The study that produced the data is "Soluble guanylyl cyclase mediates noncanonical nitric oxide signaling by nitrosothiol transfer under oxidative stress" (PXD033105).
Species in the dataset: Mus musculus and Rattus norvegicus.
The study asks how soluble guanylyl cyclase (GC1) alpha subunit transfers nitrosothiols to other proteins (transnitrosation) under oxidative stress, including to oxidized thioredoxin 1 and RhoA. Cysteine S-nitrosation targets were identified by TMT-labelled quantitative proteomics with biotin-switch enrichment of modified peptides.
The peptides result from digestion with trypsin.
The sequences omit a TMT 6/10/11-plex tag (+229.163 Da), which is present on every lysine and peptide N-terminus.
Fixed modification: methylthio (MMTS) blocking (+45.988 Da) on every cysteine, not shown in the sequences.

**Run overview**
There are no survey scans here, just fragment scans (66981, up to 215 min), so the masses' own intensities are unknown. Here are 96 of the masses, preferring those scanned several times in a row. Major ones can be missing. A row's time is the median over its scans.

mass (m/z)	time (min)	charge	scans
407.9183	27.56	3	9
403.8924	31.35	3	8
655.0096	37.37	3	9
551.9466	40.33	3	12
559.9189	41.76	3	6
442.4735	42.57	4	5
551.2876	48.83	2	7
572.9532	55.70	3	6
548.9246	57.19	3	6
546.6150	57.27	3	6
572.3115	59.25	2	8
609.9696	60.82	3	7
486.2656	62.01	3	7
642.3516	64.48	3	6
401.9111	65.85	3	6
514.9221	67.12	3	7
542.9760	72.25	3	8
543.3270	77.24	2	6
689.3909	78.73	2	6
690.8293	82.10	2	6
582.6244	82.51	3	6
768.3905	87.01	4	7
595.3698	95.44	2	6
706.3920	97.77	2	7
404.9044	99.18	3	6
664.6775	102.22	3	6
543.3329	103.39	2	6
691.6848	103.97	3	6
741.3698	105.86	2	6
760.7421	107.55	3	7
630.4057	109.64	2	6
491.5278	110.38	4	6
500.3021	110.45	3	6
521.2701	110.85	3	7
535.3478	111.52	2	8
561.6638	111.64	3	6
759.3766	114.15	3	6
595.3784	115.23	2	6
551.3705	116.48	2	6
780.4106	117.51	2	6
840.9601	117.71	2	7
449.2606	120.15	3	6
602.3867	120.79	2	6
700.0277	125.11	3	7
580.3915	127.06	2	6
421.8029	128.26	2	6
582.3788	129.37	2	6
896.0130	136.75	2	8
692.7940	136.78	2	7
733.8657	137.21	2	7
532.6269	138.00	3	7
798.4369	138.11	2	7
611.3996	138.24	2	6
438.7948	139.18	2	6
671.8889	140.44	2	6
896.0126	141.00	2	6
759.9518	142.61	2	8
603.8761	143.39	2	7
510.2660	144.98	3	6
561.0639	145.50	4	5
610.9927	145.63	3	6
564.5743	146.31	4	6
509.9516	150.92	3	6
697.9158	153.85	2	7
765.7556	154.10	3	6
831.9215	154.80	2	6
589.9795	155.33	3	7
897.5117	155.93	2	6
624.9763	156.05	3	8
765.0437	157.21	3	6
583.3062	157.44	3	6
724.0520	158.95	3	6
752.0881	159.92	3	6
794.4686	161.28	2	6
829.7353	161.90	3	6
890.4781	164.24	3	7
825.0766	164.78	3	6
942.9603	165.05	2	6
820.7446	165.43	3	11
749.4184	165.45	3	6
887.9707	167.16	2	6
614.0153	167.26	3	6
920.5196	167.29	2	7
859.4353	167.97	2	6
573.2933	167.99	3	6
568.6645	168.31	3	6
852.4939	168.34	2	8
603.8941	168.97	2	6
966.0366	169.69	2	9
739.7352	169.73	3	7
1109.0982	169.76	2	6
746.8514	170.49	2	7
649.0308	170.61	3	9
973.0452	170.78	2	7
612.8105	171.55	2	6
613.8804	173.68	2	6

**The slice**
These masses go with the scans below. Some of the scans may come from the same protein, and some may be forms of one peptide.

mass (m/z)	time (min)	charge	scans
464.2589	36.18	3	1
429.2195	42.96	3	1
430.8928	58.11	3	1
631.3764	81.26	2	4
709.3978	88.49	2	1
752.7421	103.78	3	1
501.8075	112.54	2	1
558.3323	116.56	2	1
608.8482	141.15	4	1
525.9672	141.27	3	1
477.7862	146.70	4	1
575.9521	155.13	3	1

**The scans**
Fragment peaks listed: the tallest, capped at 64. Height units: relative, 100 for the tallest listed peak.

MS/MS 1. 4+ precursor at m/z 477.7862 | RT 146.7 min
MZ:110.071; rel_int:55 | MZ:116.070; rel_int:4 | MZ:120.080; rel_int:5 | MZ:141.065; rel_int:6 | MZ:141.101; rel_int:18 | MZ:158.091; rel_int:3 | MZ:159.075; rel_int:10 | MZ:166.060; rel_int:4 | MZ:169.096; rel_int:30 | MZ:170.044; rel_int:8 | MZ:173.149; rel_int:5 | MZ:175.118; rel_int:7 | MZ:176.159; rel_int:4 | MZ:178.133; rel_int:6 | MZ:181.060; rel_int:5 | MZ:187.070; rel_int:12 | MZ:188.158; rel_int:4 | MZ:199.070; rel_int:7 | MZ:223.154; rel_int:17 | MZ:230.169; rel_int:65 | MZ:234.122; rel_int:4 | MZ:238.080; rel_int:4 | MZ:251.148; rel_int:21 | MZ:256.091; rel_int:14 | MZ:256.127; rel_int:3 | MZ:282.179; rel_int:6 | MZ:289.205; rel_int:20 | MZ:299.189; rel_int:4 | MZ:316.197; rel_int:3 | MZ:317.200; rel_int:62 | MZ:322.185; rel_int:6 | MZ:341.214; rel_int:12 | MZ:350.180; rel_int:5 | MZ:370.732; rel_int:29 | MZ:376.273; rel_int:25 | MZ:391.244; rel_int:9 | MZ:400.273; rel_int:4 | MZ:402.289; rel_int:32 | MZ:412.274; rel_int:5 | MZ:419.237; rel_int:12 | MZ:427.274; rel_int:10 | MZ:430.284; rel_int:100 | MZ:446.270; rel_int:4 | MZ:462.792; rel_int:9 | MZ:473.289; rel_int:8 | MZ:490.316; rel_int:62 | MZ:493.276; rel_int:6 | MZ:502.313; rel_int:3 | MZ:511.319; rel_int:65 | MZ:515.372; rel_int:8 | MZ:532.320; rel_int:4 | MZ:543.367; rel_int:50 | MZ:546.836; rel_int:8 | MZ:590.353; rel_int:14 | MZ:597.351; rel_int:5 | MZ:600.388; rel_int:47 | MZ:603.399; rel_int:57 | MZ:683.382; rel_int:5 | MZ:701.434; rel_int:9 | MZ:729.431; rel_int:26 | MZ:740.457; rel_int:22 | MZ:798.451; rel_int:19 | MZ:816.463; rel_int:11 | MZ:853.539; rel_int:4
What each peak is: H immonium = 110.071; internal SA-H2O = 141.065; internal AP-CO = 141.101; internal SA = 159.075; internal AP = 169.096; internal GE = 187.070; internal LH-CO = 223.154; intact tag = 230.169; internal LH = 251.148; internal SAP = 256.127; internal PAL = 282.179; a1 = 289.205; b1 = 317.200; internal ALH = 322.185; y7+++ = 341.214; y4++ = 370.732; y1 = 376.273; a2 = 402.289; b2-H2O = 412.274; internal PALH = 419.237; y5++ = 427.274; b2 = 430.284; y6++ = 462.792; y2 = 490.316; y7++ = 511.319; a3 = 515.372; internal PALHL = 532.320; b3 = 543.367; y8++ = 546.836; y9++ = 590.353; b4 = 600.388; y3 = 603.399; y11++ = 683.382; a5 = 701.434; b5 = 729.431; y4 = 740.457; b6-H2O = 798.451; b6 = 816.463; y5 = 853.539
Top hit: SLLGESAPALHLNK (99%)
Protein: Arf-GAP domain and FG repeat-containing protein 1 (Agfg1, Q4KLH5, Rattus norvegicus)

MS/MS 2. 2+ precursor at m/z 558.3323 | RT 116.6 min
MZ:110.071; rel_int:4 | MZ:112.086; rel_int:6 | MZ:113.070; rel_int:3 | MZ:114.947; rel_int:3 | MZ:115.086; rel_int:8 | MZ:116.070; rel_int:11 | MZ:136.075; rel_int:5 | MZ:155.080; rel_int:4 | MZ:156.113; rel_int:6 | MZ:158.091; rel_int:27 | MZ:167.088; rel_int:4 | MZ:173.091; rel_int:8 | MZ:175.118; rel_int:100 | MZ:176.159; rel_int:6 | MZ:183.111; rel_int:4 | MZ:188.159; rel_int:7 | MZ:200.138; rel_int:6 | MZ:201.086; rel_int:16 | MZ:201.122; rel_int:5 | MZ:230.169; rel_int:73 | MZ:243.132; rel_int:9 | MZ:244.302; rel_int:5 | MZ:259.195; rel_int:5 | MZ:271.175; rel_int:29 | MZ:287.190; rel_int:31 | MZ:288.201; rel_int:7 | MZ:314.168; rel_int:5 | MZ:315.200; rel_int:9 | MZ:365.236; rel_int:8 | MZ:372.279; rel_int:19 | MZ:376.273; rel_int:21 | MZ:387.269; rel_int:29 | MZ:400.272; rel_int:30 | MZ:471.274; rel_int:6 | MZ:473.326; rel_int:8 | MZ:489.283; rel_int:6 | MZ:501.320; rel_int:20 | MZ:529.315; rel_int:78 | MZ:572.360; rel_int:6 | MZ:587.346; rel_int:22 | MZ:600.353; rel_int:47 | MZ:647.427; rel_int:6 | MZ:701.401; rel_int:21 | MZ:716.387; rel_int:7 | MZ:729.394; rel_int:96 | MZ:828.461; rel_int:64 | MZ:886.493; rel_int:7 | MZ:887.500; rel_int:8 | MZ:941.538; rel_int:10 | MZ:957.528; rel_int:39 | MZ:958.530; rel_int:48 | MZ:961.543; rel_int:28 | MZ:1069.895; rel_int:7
What each peak is: R-NH3 immonium = 112.086; y1-NH3 = 158.091; internal EA-CO = 173.091; y1 = 175.118; internal EA = 201.086; intact tag = 230.169; internal LE = 243.132; a1 = 259.195; y2-NH3 = 271.175; b1 = 287.190; y2 = 288.201; internal LEA = 314.168; a2 = 372.279; y3 = 387.269; b2 = 400.272; a3 = 501.320; b3 = 529.315; a4 = 572.360; y5 = 587.346; b4 = 600.353; a5 = 701.401; y6 = 716.387; b5 = 729.394; b6 = 828.461; b7 = 941.538
Top hit: GLEAEVLR (99%)
Protein: Myosin-14 (Myh14, Q6URW6, Mus musculus)

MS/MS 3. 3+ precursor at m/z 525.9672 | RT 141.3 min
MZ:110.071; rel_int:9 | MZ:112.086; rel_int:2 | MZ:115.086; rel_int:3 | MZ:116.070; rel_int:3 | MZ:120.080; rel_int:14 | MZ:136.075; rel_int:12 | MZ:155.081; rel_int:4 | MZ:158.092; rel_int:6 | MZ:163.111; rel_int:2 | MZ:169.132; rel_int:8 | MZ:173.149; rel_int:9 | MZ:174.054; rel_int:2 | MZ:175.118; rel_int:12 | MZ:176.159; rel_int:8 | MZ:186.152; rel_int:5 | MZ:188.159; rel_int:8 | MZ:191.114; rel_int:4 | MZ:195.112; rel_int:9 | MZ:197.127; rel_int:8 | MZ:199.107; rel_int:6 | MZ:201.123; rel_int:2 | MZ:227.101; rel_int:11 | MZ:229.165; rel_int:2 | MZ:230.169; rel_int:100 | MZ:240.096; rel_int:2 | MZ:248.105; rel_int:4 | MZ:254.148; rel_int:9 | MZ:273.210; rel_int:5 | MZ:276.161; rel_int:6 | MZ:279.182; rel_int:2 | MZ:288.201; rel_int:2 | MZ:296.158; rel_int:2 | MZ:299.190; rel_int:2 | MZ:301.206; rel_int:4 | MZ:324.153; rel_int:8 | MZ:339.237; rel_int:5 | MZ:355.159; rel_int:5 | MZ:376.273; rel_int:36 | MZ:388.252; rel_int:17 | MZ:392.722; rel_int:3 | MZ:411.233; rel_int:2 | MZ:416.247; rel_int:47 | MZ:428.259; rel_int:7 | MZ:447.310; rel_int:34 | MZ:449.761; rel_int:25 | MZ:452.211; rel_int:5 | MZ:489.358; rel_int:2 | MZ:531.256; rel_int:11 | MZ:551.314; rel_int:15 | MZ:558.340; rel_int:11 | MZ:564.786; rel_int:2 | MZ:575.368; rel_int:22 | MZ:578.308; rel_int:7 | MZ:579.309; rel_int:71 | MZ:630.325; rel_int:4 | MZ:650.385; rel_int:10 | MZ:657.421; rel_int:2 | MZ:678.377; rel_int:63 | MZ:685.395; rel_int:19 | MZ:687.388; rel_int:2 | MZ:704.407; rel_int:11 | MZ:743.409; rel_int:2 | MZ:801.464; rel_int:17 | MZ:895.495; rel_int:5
What each peak is: Y immonium = 136.075; internal VP-CO = 169.132; internal PP = 195.112; internal VP = 197.127; internal PE-CO = 199.107; internal PE = 227.101; intact tag = 230.169; internal PPE = 324.153; internal PEQ = 355.159; y1 = 376.273; a1 = 388.252; y5-NH3++ = 392.722; b1 = 416.247; y2 = 447.310; y6++ = 449.761; internal PPEQ = 452.211; a2 = 551.314; y3-NH3 = 558.340; y3 = 575.368; b2 = 579.309; a3 = 650.385; b3 = 678.377; y4-NH3 = 687.388; y4 = 704.407; y5 = 801.464
Top hit: WYVPPEQAK (99%)
Protein: Arf-GAP domain and FG repeat-containing protein 1 (Agfg1, Q4KLH5, Rattus norvegicus)

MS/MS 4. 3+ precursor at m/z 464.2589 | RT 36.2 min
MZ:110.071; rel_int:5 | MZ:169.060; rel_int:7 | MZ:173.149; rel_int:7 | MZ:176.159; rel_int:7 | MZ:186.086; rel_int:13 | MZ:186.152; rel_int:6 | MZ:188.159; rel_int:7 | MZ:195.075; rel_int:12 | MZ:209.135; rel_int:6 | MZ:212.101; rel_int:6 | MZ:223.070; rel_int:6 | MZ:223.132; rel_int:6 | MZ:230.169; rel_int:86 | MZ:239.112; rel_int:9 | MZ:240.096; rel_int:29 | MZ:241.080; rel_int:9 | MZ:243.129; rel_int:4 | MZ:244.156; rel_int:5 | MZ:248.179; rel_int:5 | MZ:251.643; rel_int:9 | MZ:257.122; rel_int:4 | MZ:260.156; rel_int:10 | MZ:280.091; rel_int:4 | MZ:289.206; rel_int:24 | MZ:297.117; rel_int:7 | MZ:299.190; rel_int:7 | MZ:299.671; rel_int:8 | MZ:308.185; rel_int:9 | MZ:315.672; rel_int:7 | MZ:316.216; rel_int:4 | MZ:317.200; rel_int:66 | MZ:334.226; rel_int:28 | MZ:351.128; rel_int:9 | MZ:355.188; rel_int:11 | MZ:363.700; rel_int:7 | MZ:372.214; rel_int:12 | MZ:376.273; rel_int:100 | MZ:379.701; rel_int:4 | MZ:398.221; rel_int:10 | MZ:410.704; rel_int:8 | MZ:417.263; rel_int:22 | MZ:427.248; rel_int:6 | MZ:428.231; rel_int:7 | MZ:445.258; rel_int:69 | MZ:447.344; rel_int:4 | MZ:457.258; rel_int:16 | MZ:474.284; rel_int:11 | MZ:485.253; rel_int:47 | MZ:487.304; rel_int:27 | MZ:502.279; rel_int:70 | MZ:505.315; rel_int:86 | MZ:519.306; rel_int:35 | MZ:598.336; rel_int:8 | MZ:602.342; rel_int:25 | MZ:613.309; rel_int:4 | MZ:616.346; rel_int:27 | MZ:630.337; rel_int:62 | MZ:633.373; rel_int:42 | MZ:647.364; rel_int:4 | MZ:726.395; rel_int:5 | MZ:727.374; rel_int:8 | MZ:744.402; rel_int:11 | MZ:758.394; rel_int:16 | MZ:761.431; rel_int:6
What each peak is: internal QG = 186.086; intact tag = 230.169; y2-H2O++ = 244.156; internal QQ = 257.122; a1 = 289.206; y3-H2O++ = 308.185; b1 = 317.200; y4-H2O++ = 372.214; y1 = 376.273; a2 = 417.263; b2-H2O = 427.248; b2-NH3 = 428.231; b2 = 445.258; a3 = 474.284; b3-NH3 = 485.253; y2-H2O = 487.304; b3 = 502.279; y2 = 505.315; a4 = 602.342; b4-NH3 = 613.309; y3-NH3 = 616.346; b4 = 630.337; y3 = 633.373; y4-NH3 = 744.402; b5 = 758.394; y4 = 761.431
Top hit: SQGQQQEK (99%)
Protein: Arf-GAP domain and FG repeat-containing protein 1 (Agfg1, Q4KLH5, Rattus norvegicus)

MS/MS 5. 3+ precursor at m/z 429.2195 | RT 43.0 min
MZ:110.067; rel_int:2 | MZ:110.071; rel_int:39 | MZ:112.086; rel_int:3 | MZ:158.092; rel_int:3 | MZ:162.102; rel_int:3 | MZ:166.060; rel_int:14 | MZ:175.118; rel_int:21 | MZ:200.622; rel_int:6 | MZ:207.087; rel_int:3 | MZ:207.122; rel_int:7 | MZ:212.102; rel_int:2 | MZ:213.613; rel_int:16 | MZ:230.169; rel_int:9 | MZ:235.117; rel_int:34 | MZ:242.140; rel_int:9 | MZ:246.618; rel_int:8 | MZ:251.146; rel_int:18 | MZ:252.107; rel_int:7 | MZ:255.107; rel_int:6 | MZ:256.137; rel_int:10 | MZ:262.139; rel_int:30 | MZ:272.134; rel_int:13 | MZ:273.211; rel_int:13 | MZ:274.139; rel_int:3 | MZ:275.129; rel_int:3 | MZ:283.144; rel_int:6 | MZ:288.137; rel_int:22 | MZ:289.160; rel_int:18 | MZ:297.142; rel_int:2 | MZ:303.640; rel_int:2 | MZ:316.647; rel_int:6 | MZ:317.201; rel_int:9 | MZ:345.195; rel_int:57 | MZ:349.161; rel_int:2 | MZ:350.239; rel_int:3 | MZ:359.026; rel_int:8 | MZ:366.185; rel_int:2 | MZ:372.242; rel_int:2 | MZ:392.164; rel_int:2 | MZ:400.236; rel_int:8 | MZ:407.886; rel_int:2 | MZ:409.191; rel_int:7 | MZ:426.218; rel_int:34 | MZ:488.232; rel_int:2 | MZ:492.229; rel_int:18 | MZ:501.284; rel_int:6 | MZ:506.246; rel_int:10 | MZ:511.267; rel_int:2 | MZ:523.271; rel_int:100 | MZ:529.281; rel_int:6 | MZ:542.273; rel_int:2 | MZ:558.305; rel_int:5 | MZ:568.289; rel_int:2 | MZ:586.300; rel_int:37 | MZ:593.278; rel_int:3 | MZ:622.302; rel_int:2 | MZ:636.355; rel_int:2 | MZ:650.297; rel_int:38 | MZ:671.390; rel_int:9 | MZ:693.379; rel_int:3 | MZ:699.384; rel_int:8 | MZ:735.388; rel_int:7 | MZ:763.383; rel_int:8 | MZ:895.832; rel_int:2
What each peak is: H immonium = 110.071; R-NH3 immonium = 112.086; y1-NH3 = 158.092; y1 = 175.118; internal PH-CO = 207.122; y3++ = 213.613; intact tag = 230.169; internal PH = 235.117; internal HN = 252.107; y4++ = 262.139; y2-NH3 = 272.134; y2 = 289.160; a1 = 317.201; b1 = 345.195; internal PHN = 349.161; prec-CH4SO+++ = 407.886; y3-NH3 = 409.191; y3 = 426.218; b2 = 492.229; y4-NH3 = 506.246; y4 = 523.271; b3-CH4SO = 529.281; b4-CH4SO = 586.300; b3 = 593.278; a4 = 622.302; y5 = 636.355; b4 = 650.297; y6 = 693.379; b5-CH4SO = 699.384; a5 = 735.388; b5 = 763.383
Top hit: DM(ox)TGLPHNR (99%)
Protein: Arf-GAP domain and FG repeat-containing protein 1 (Agfg1, Q4KLH5, Rattus norvegicus)

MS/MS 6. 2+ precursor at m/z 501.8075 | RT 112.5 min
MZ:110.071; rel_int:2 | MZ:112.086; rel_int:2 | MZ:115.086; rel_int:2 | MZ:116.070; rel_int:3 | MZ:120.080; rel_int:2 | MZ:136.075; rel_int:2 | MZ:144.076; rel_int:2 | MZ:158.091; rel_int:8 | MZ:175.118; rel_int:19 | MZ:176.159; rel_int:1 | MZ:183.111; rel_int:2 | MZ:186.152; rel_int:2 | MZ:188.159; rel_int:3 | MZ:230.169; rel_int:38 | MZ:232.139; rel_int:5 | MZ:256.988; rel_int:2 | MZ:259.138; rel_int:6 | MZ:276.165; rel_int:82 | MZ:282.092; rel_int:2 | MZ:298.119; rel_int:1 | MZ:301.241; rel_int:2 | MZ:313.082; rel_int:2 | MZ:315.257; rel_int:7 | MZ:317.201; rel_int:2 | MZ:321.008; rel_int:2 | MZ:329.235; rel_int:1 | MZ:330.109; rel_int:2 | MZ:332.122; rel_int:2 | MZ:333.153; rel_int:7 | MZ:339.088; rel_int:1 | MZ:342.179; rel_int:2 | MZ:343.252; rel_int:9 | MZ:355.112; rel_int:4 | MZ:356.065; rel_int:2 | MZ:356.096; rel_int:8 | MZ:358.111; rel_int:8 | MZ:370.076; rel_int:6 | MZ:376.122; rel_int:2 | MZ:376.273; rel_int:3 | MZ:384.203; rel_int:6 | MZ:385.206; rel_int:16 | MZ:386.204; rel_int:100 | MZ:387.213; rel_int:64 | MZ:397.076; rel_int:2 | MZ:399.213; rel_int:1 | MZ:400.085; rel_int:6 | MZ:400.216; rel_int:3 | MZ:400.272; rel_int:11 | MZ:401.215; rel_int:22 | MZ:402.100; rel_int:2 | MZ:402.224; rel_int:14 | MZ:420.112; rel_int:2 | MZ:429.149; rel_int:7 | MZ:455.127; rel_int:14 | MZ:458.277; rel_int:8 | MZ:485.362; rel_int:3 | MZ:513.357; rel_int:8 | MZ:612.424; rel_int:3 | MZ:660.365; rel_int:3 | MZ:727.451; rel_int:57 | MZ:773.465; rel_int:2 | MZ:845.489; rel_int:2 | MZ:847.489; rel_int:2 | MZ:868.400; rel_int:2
What each peak is: R-NH3 immonium = 112.086; y1-NH3 = 158.091; y1 = 175.118; intact tag = 230.169; y2-NH3 = 259.138; y2 = 276.165; a1 = 315.257; b1 = 343.252; internal GLVD = 385.206; b2 = 400.272; a3 = 485.362; b3 = 513.357; b4 = 612.424; y6 = 660.365; b5 = 727.451
Top hit: LGLVDTR (95%)
Protein: Integrator complex assembly factor WDR73 (Wdr73, Q9CWR1, Mus musculus)

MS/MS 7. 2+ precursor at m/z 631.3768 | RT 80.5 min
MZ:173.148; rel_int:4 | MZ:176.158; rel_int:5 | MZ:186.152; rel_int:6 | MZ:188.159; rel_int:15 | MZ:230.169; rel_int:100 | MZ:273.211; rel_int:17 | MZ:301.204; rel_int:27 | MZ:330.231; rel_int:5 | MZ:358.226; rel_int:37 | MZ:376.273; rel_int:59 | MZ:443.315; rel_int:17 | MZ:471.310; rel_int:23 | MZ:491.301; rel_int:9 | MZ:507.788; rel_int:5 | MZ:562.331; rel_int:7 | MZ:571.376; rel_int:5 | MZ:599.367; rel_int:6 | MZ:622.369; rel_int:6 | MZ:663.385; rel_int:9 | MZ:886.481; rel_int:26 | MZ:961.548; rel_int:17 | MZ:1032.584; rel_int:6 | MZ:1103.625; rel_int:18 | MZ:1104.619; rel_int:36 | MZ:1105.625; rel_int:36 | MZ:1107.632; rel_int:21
What each peak is: intact tag = 230.169; a1 = 273.211; b1 = 301.204; a2 = 330.231; b2 = 358.226; y1 = 376.273; a3 = 443.315; b3 = 471.310; y2 = 491.301; y3 = 562.331; a4 = 571.376; b4 = 599.367; prec-H2O++ = 622.369; y4 = 663.385; b7 = 886.481; y7 = 961.548
Top hit: AGLQTADK (99%)
Protein: Arf-GAP domain and FG repeat-containing protein 1 (Agfg1, Q4KLH5, Rattus norvegicus)

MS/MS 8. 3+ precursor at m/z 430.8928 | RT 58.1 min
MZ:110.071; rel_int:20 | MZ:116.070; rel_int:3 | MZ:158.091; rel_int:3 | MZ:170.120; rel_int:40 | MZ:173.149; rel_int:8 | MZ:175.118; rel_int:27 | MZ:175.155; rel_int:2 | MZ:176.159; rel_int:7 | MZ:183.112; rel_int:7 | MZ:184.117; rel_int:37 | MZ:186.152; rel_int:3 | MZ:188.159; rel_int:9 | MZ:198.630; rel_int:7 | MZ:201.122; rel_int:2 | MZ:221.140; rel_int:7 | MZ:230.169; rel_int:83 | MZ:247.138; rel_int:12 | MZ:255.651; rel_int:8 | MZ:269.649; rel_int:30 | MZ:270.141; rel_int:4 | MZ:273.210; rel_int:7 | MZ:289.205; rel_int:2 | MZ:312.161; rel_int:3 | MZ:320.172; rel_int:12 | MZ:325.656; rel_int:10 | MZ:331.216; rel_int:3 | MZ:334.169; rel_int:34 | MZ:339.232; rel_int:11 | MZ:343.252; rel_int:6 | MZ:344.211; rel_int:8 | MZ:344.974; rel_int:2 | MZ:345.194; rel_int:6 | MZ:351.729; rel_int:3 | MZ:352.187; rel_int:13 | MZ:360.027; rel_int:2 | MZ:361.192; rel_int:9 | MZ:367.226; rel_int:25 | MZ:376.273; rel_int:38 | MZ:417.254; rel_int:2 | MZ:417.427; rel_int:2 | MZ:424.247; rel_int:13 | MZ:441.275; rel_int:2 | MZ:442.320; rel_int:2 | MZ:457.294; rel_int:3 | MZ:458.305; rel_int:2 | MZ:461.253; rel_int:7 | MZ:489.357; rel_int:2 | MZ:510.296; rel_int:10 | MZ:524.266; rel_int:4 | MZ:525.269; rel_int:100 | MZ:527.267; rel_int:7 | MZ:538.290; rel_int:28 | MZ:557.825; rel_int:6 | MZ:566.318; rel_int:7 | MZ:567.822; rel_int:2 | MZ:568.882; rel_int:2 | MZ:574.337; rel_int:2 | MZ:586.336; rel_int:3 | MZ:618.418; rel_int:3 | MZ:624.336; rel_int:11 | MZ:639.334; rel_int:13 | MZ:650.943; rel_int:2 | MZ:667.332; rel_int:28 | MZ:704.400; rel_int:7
What each peak is: H immonium = 110.071; b1++ = 184.117; intact tag = 230.169; b3++ = 269.649; b4-NH3++ = 325.656; b4++ = 334.169; a1 = 339.232; b1 = 367.226; y1 = 376.273; b2 = 424.247; a3 = 510.296; y2 = 525.269; b3 = 538.290; y3 = 624.336; a4 = 639.334; b4 = 667.332
Top hit: HGNEVCK (99%)
Protein: Arf-GAP domain and FG repeat-containing protein 1 (Agfg1, Q4KLH5, Rattus norvegicus)

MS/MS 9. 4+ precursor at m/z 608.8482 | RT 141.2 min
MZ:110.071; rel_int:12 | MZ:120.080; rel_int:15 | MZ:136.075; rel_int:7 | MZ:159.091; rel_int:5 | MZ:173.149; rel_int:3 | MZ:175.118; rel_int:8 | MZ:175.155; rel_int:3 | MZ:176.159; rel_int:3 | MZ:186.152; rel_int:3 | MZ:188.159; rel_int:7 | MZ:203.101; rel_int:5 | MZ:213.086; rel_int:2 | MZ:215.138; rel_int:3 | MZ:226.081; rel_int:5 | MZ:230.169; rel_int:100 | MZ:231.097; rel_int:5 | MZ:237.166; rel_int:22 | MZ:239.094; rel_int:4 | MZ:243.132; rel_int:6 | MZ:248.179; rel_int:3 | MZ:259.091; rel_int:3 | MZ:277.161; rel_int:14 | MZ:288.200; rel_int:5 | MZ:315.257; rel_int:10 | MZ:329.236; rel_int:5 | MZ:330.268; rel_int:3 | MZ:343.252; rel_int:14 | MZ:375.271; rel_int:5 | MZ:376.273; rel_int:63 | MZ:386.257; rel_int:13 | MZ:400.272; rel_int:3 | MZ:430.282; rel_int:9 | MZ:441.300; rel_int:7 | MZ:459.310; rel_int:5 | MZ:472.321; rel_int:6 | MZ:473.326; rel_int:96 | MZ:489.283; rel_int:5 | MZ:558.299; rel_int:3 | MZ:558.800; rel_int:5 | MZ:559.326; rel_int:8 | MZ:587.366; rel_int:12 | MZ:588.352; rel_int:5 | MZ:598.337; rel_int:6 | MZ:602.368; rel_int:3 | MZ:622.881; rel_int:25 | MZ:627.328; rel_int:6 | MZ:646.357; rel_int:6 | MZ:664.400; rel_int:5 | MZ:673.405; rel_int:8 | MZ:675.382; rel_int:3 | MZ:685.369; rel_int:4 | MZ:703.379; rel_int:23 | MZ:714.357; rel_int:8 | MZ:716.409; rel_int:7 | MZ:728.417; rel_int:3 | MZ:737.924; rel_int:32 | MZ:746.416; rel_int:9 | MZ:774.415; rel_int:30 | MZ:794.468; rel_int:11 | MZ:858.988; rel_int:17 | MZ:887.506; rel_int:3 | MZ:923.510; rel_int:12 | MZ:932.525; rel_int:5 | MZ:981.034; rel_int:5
What each peak is: internal TE-CO = 203.101; internal TE-H2O = 213.086; internal EL-CO = 215.138; intact tag = 230.169; internal TE = 231.097; y2++ = 237.166; internal EL = 243.132; internal EE = 259.091; a1 = 315.257; b1 = 343.252; y1 = 376.273; b2 = 430.282; internal KT-H2O = 441.300; internal KT = 459.310; y2 = 473.326; b3 = 559.326; y3 = 587.366; internal KTE = 588.352; b8++ = 622.881; b4 = 646.357; b9-H2O++ = 664.400; b9++ = 673.405; a5 = 675.382; b5-H2O = 685.369; b5 = 703.379; y4 = 716.409; b10++ = 737.924; a6 = 746.416; b6 = 774.415; b11++ = 794.468; b12++ = 858.988; b7 = 887.506; b13++ = 923.510
Top hit: LSESGAIKTELEENPK (99%)
Protein: Phosducin-like protein 3 (Pdcl3, Q4KLJ8, Rattus norvegicus)

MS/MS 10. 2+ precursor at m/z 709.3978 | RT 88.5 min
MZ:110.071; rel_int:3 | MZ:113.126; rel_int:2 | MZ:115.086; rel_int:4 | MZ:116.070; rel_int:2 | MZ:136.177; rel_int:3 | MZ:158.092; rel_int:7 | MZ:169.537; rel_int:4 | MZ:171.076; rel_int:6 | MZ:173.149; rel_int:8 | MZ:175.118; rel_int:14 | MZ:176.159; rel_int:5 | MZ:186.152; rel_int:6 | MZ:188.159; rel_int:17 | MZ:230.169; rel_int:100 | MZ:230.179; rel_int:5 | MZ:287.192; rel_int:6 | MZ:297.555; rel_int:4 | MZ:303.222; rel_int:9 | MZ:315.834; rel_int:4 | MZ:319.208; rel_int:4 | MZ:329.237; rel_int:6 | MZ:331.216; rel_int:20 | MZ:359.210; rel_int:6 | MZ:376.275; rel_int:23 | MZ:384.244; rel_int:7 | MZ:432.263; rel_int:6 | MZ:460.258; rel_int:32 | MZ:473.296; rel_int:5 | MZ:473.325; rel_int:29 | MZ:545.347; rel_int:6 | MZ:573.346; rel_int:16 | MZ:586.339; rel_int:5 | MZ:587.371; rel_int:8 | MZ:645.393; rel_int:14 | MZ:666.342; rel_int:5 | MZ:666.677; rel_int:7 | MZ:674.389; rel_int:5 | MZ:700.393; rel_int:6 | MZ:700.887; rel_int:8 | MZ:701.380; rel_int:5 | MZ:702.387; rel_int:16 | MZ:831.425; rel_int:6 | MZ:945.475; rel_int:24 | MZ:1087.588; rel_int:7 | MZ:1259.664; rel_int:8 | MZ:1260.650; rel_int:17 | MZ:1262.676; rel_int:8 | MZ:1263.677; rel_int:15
Relative to scan 9, the neutral mass is about 1014.58 Da lighter. The peaks in common include that scan's y1, y2 and y3.
What each peak is: intact tag = 230.169; a1 = 303.222; b1 = 331.216; y1 = 376.275; a2 = 432.263; b2 = 460.258; y2 = 473.325; a3 = 545.347; b3 = 573.346; y3 = 587.371; a4 = 674.389; prec-H2O++ = 700.393; prec-NH3++ = 700.887; b4 = 702.387; b5 = 831.425; b6 = 945.475; y7 = 1087.588
Top hit: TELEENPK (99%)
Protein: Phosducin-like protein 3 (Pdcl3, Q4KLJ8, Rattus norvegicus)

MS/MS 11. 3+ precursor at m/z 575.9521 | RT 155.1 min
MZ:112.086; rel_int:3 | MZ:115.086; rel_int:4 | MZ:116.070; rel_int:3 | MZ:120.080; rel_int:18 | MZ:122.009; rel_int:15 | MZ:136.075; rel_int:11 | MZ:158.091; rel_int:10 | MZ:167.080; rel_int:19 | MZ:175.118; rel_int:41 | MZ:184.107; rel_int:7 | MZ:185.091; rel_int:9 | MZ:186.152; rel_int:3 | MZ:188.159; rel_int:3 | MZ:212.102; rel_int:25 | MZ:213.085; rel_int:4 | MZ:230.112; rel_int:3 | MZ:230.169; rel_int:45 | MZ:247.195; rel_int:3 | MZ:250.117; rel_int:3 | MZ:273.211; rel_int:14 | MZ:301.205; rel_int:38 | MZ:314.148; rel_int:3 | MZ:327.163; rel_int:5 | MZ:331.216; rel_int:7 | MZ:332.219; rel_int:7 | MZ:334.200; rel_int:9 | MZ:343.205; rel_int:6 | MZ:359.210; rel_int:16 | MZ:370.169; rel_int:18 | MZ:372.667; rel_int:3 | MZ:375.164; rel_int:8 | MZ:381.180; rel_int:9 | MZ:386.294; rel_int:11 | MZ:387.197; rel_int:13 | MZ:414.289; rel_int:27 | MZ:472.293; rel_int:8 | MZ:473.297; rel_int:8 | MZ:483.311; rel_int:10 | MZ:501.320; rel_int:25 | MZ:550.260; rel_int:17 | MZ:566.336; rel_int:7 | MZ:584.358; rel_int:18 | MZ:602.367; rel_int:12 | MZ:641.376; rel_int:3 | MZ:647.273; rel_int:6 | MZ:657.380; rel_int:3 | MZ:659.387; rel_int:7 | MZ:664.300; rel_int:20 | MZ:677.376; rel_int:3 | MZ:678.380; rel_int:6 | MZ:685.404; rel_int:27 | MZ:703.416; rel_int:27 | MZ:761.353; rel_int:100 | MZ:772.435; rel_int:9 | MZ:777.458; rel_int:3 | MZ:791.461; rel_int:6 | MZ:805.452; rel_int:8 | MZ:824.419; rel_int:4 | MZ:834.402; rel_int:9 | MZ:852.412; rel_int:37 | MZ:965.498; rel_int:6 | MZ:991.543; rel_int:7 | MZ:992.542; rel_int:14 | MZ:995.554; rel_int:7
What each peak is: R-NH3 immonium = 112.086; Y immonium = 136.075; y1-NH3 = 158.091; y1 = 175.118; internal PN-CO = 184.107; internal PD-CO = 185.091; internal PN = 212.102; internal PD = 213.085; intact tag = 230.169; a1 = 273.211; b1 = 301.205; y3-NH3 = 370.169; y6-NH3++ = 372.667; internal PNY = 375.164; y6++ = 381.180; a2 = 386.294; y3 = 387.197; b2 = 414.289; b3-H2O = 483.311; b3 = 501.320; y4 = 550.260; b4-H2O = 584.358; b4 = 602.367; y5-NH3 = 647.273; y5 = 664.300; b5-H2O = 685.404; b5 = 703.416; y6 = 761.353; a6 = 824.419; b6-H2O = 834.402; b6 = 852.412; b7 = 965.498
Top hit: AISTTCIPNYPDR (99%)
Protein: Phosducin-like protein 3 (Pdcl3, Q4KLJ8, Rattus norvegicus)

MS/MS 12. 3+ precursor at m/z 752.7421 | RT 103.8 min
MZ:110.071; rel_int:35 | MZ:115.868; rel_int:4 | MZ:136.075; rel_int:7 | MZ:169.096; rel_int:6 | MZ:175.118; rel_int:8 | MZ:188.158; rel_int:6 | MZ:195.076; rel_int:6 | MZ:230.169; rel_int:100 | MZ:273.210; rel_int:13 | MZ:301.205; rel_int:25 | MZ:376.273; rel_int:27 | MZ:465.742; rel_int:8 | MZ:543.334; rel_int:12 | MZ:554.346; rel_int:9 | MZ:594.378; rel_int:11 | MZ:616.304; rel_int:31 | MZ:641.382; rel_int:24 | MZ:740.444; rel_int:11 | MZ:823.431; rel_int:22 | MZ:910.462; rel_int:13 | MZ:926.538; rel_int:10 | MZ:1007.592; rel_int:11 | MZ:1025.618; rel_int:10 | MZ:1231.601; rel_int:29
What each peak is: H immonium = 110.071; intact tag = 230.169; a1 = 273.210; b1 = 301.205; y1 = 376.273; b4 = 554.346; y10++ = 616.304; b5 = 641.382; b6 = 740.444; y6 = 823.431; y7 = 910.462; b8 = 926.538; b9-H2O = 1007.592; b9 = 1025.618; y10 = 1231.601
Top hit: APVGSVVSVPSHSSASSDK (99%)
Protein: Arf-GAP domain and FG repeat-containing protein 1 (Agfg1, Q4KLH5, Rattus norvegicus)

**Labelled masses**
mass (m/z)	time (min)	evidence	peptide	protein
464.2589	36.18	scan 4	SQGQQQEK	Agfg1
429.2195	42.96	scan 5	DM(ox)TGLPHNR	Agfg1
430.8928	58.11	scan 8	HGNEVCK	Agfg1
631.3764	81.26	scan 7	AGLQTADK	Agfg1
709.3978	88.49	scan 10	TELEENPK	Pdcl3
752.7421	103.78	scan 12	APVGSVVSVPSHSSASSDK	Agfg1
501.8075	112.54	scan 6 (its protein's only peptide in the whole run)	LGLVDTR	Wdr73 (rests on one peptide)
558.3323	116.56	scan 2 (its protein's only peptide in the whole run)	GLEAEVLR	Myh14 (rests on one peptide)
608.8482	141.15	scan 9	LSESGAIKTELEENPK	Pdcl3
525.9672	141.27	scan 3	WYVPPEQAK	Agfg1
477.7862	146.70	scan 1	SLLGESAPALHLNK	Agfg1
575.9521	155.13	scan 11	AISTTCIPNYPDR	Pdcl3

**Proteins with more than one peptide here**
- Scans 1, 3, 4, 5, 7, 8 and 12: 7 peptides of Arf-GAP domain and FG repeat-containing protein 1 (Agfg1, Q4KLH5, Rattus norvegicus). These scans cover residues 19-27, 84-90, 126-134, 162-175, 187-194, 319-326 and 355-373 of its 561 residues.
- Scans 9, 10 and 11: 3 peptides of Phosducin-like protein 3 (Pdcl3, Q4KLJ8, Rattus norvegicus). These scans cover residues 150-162 and 199-214 of its 240 residues.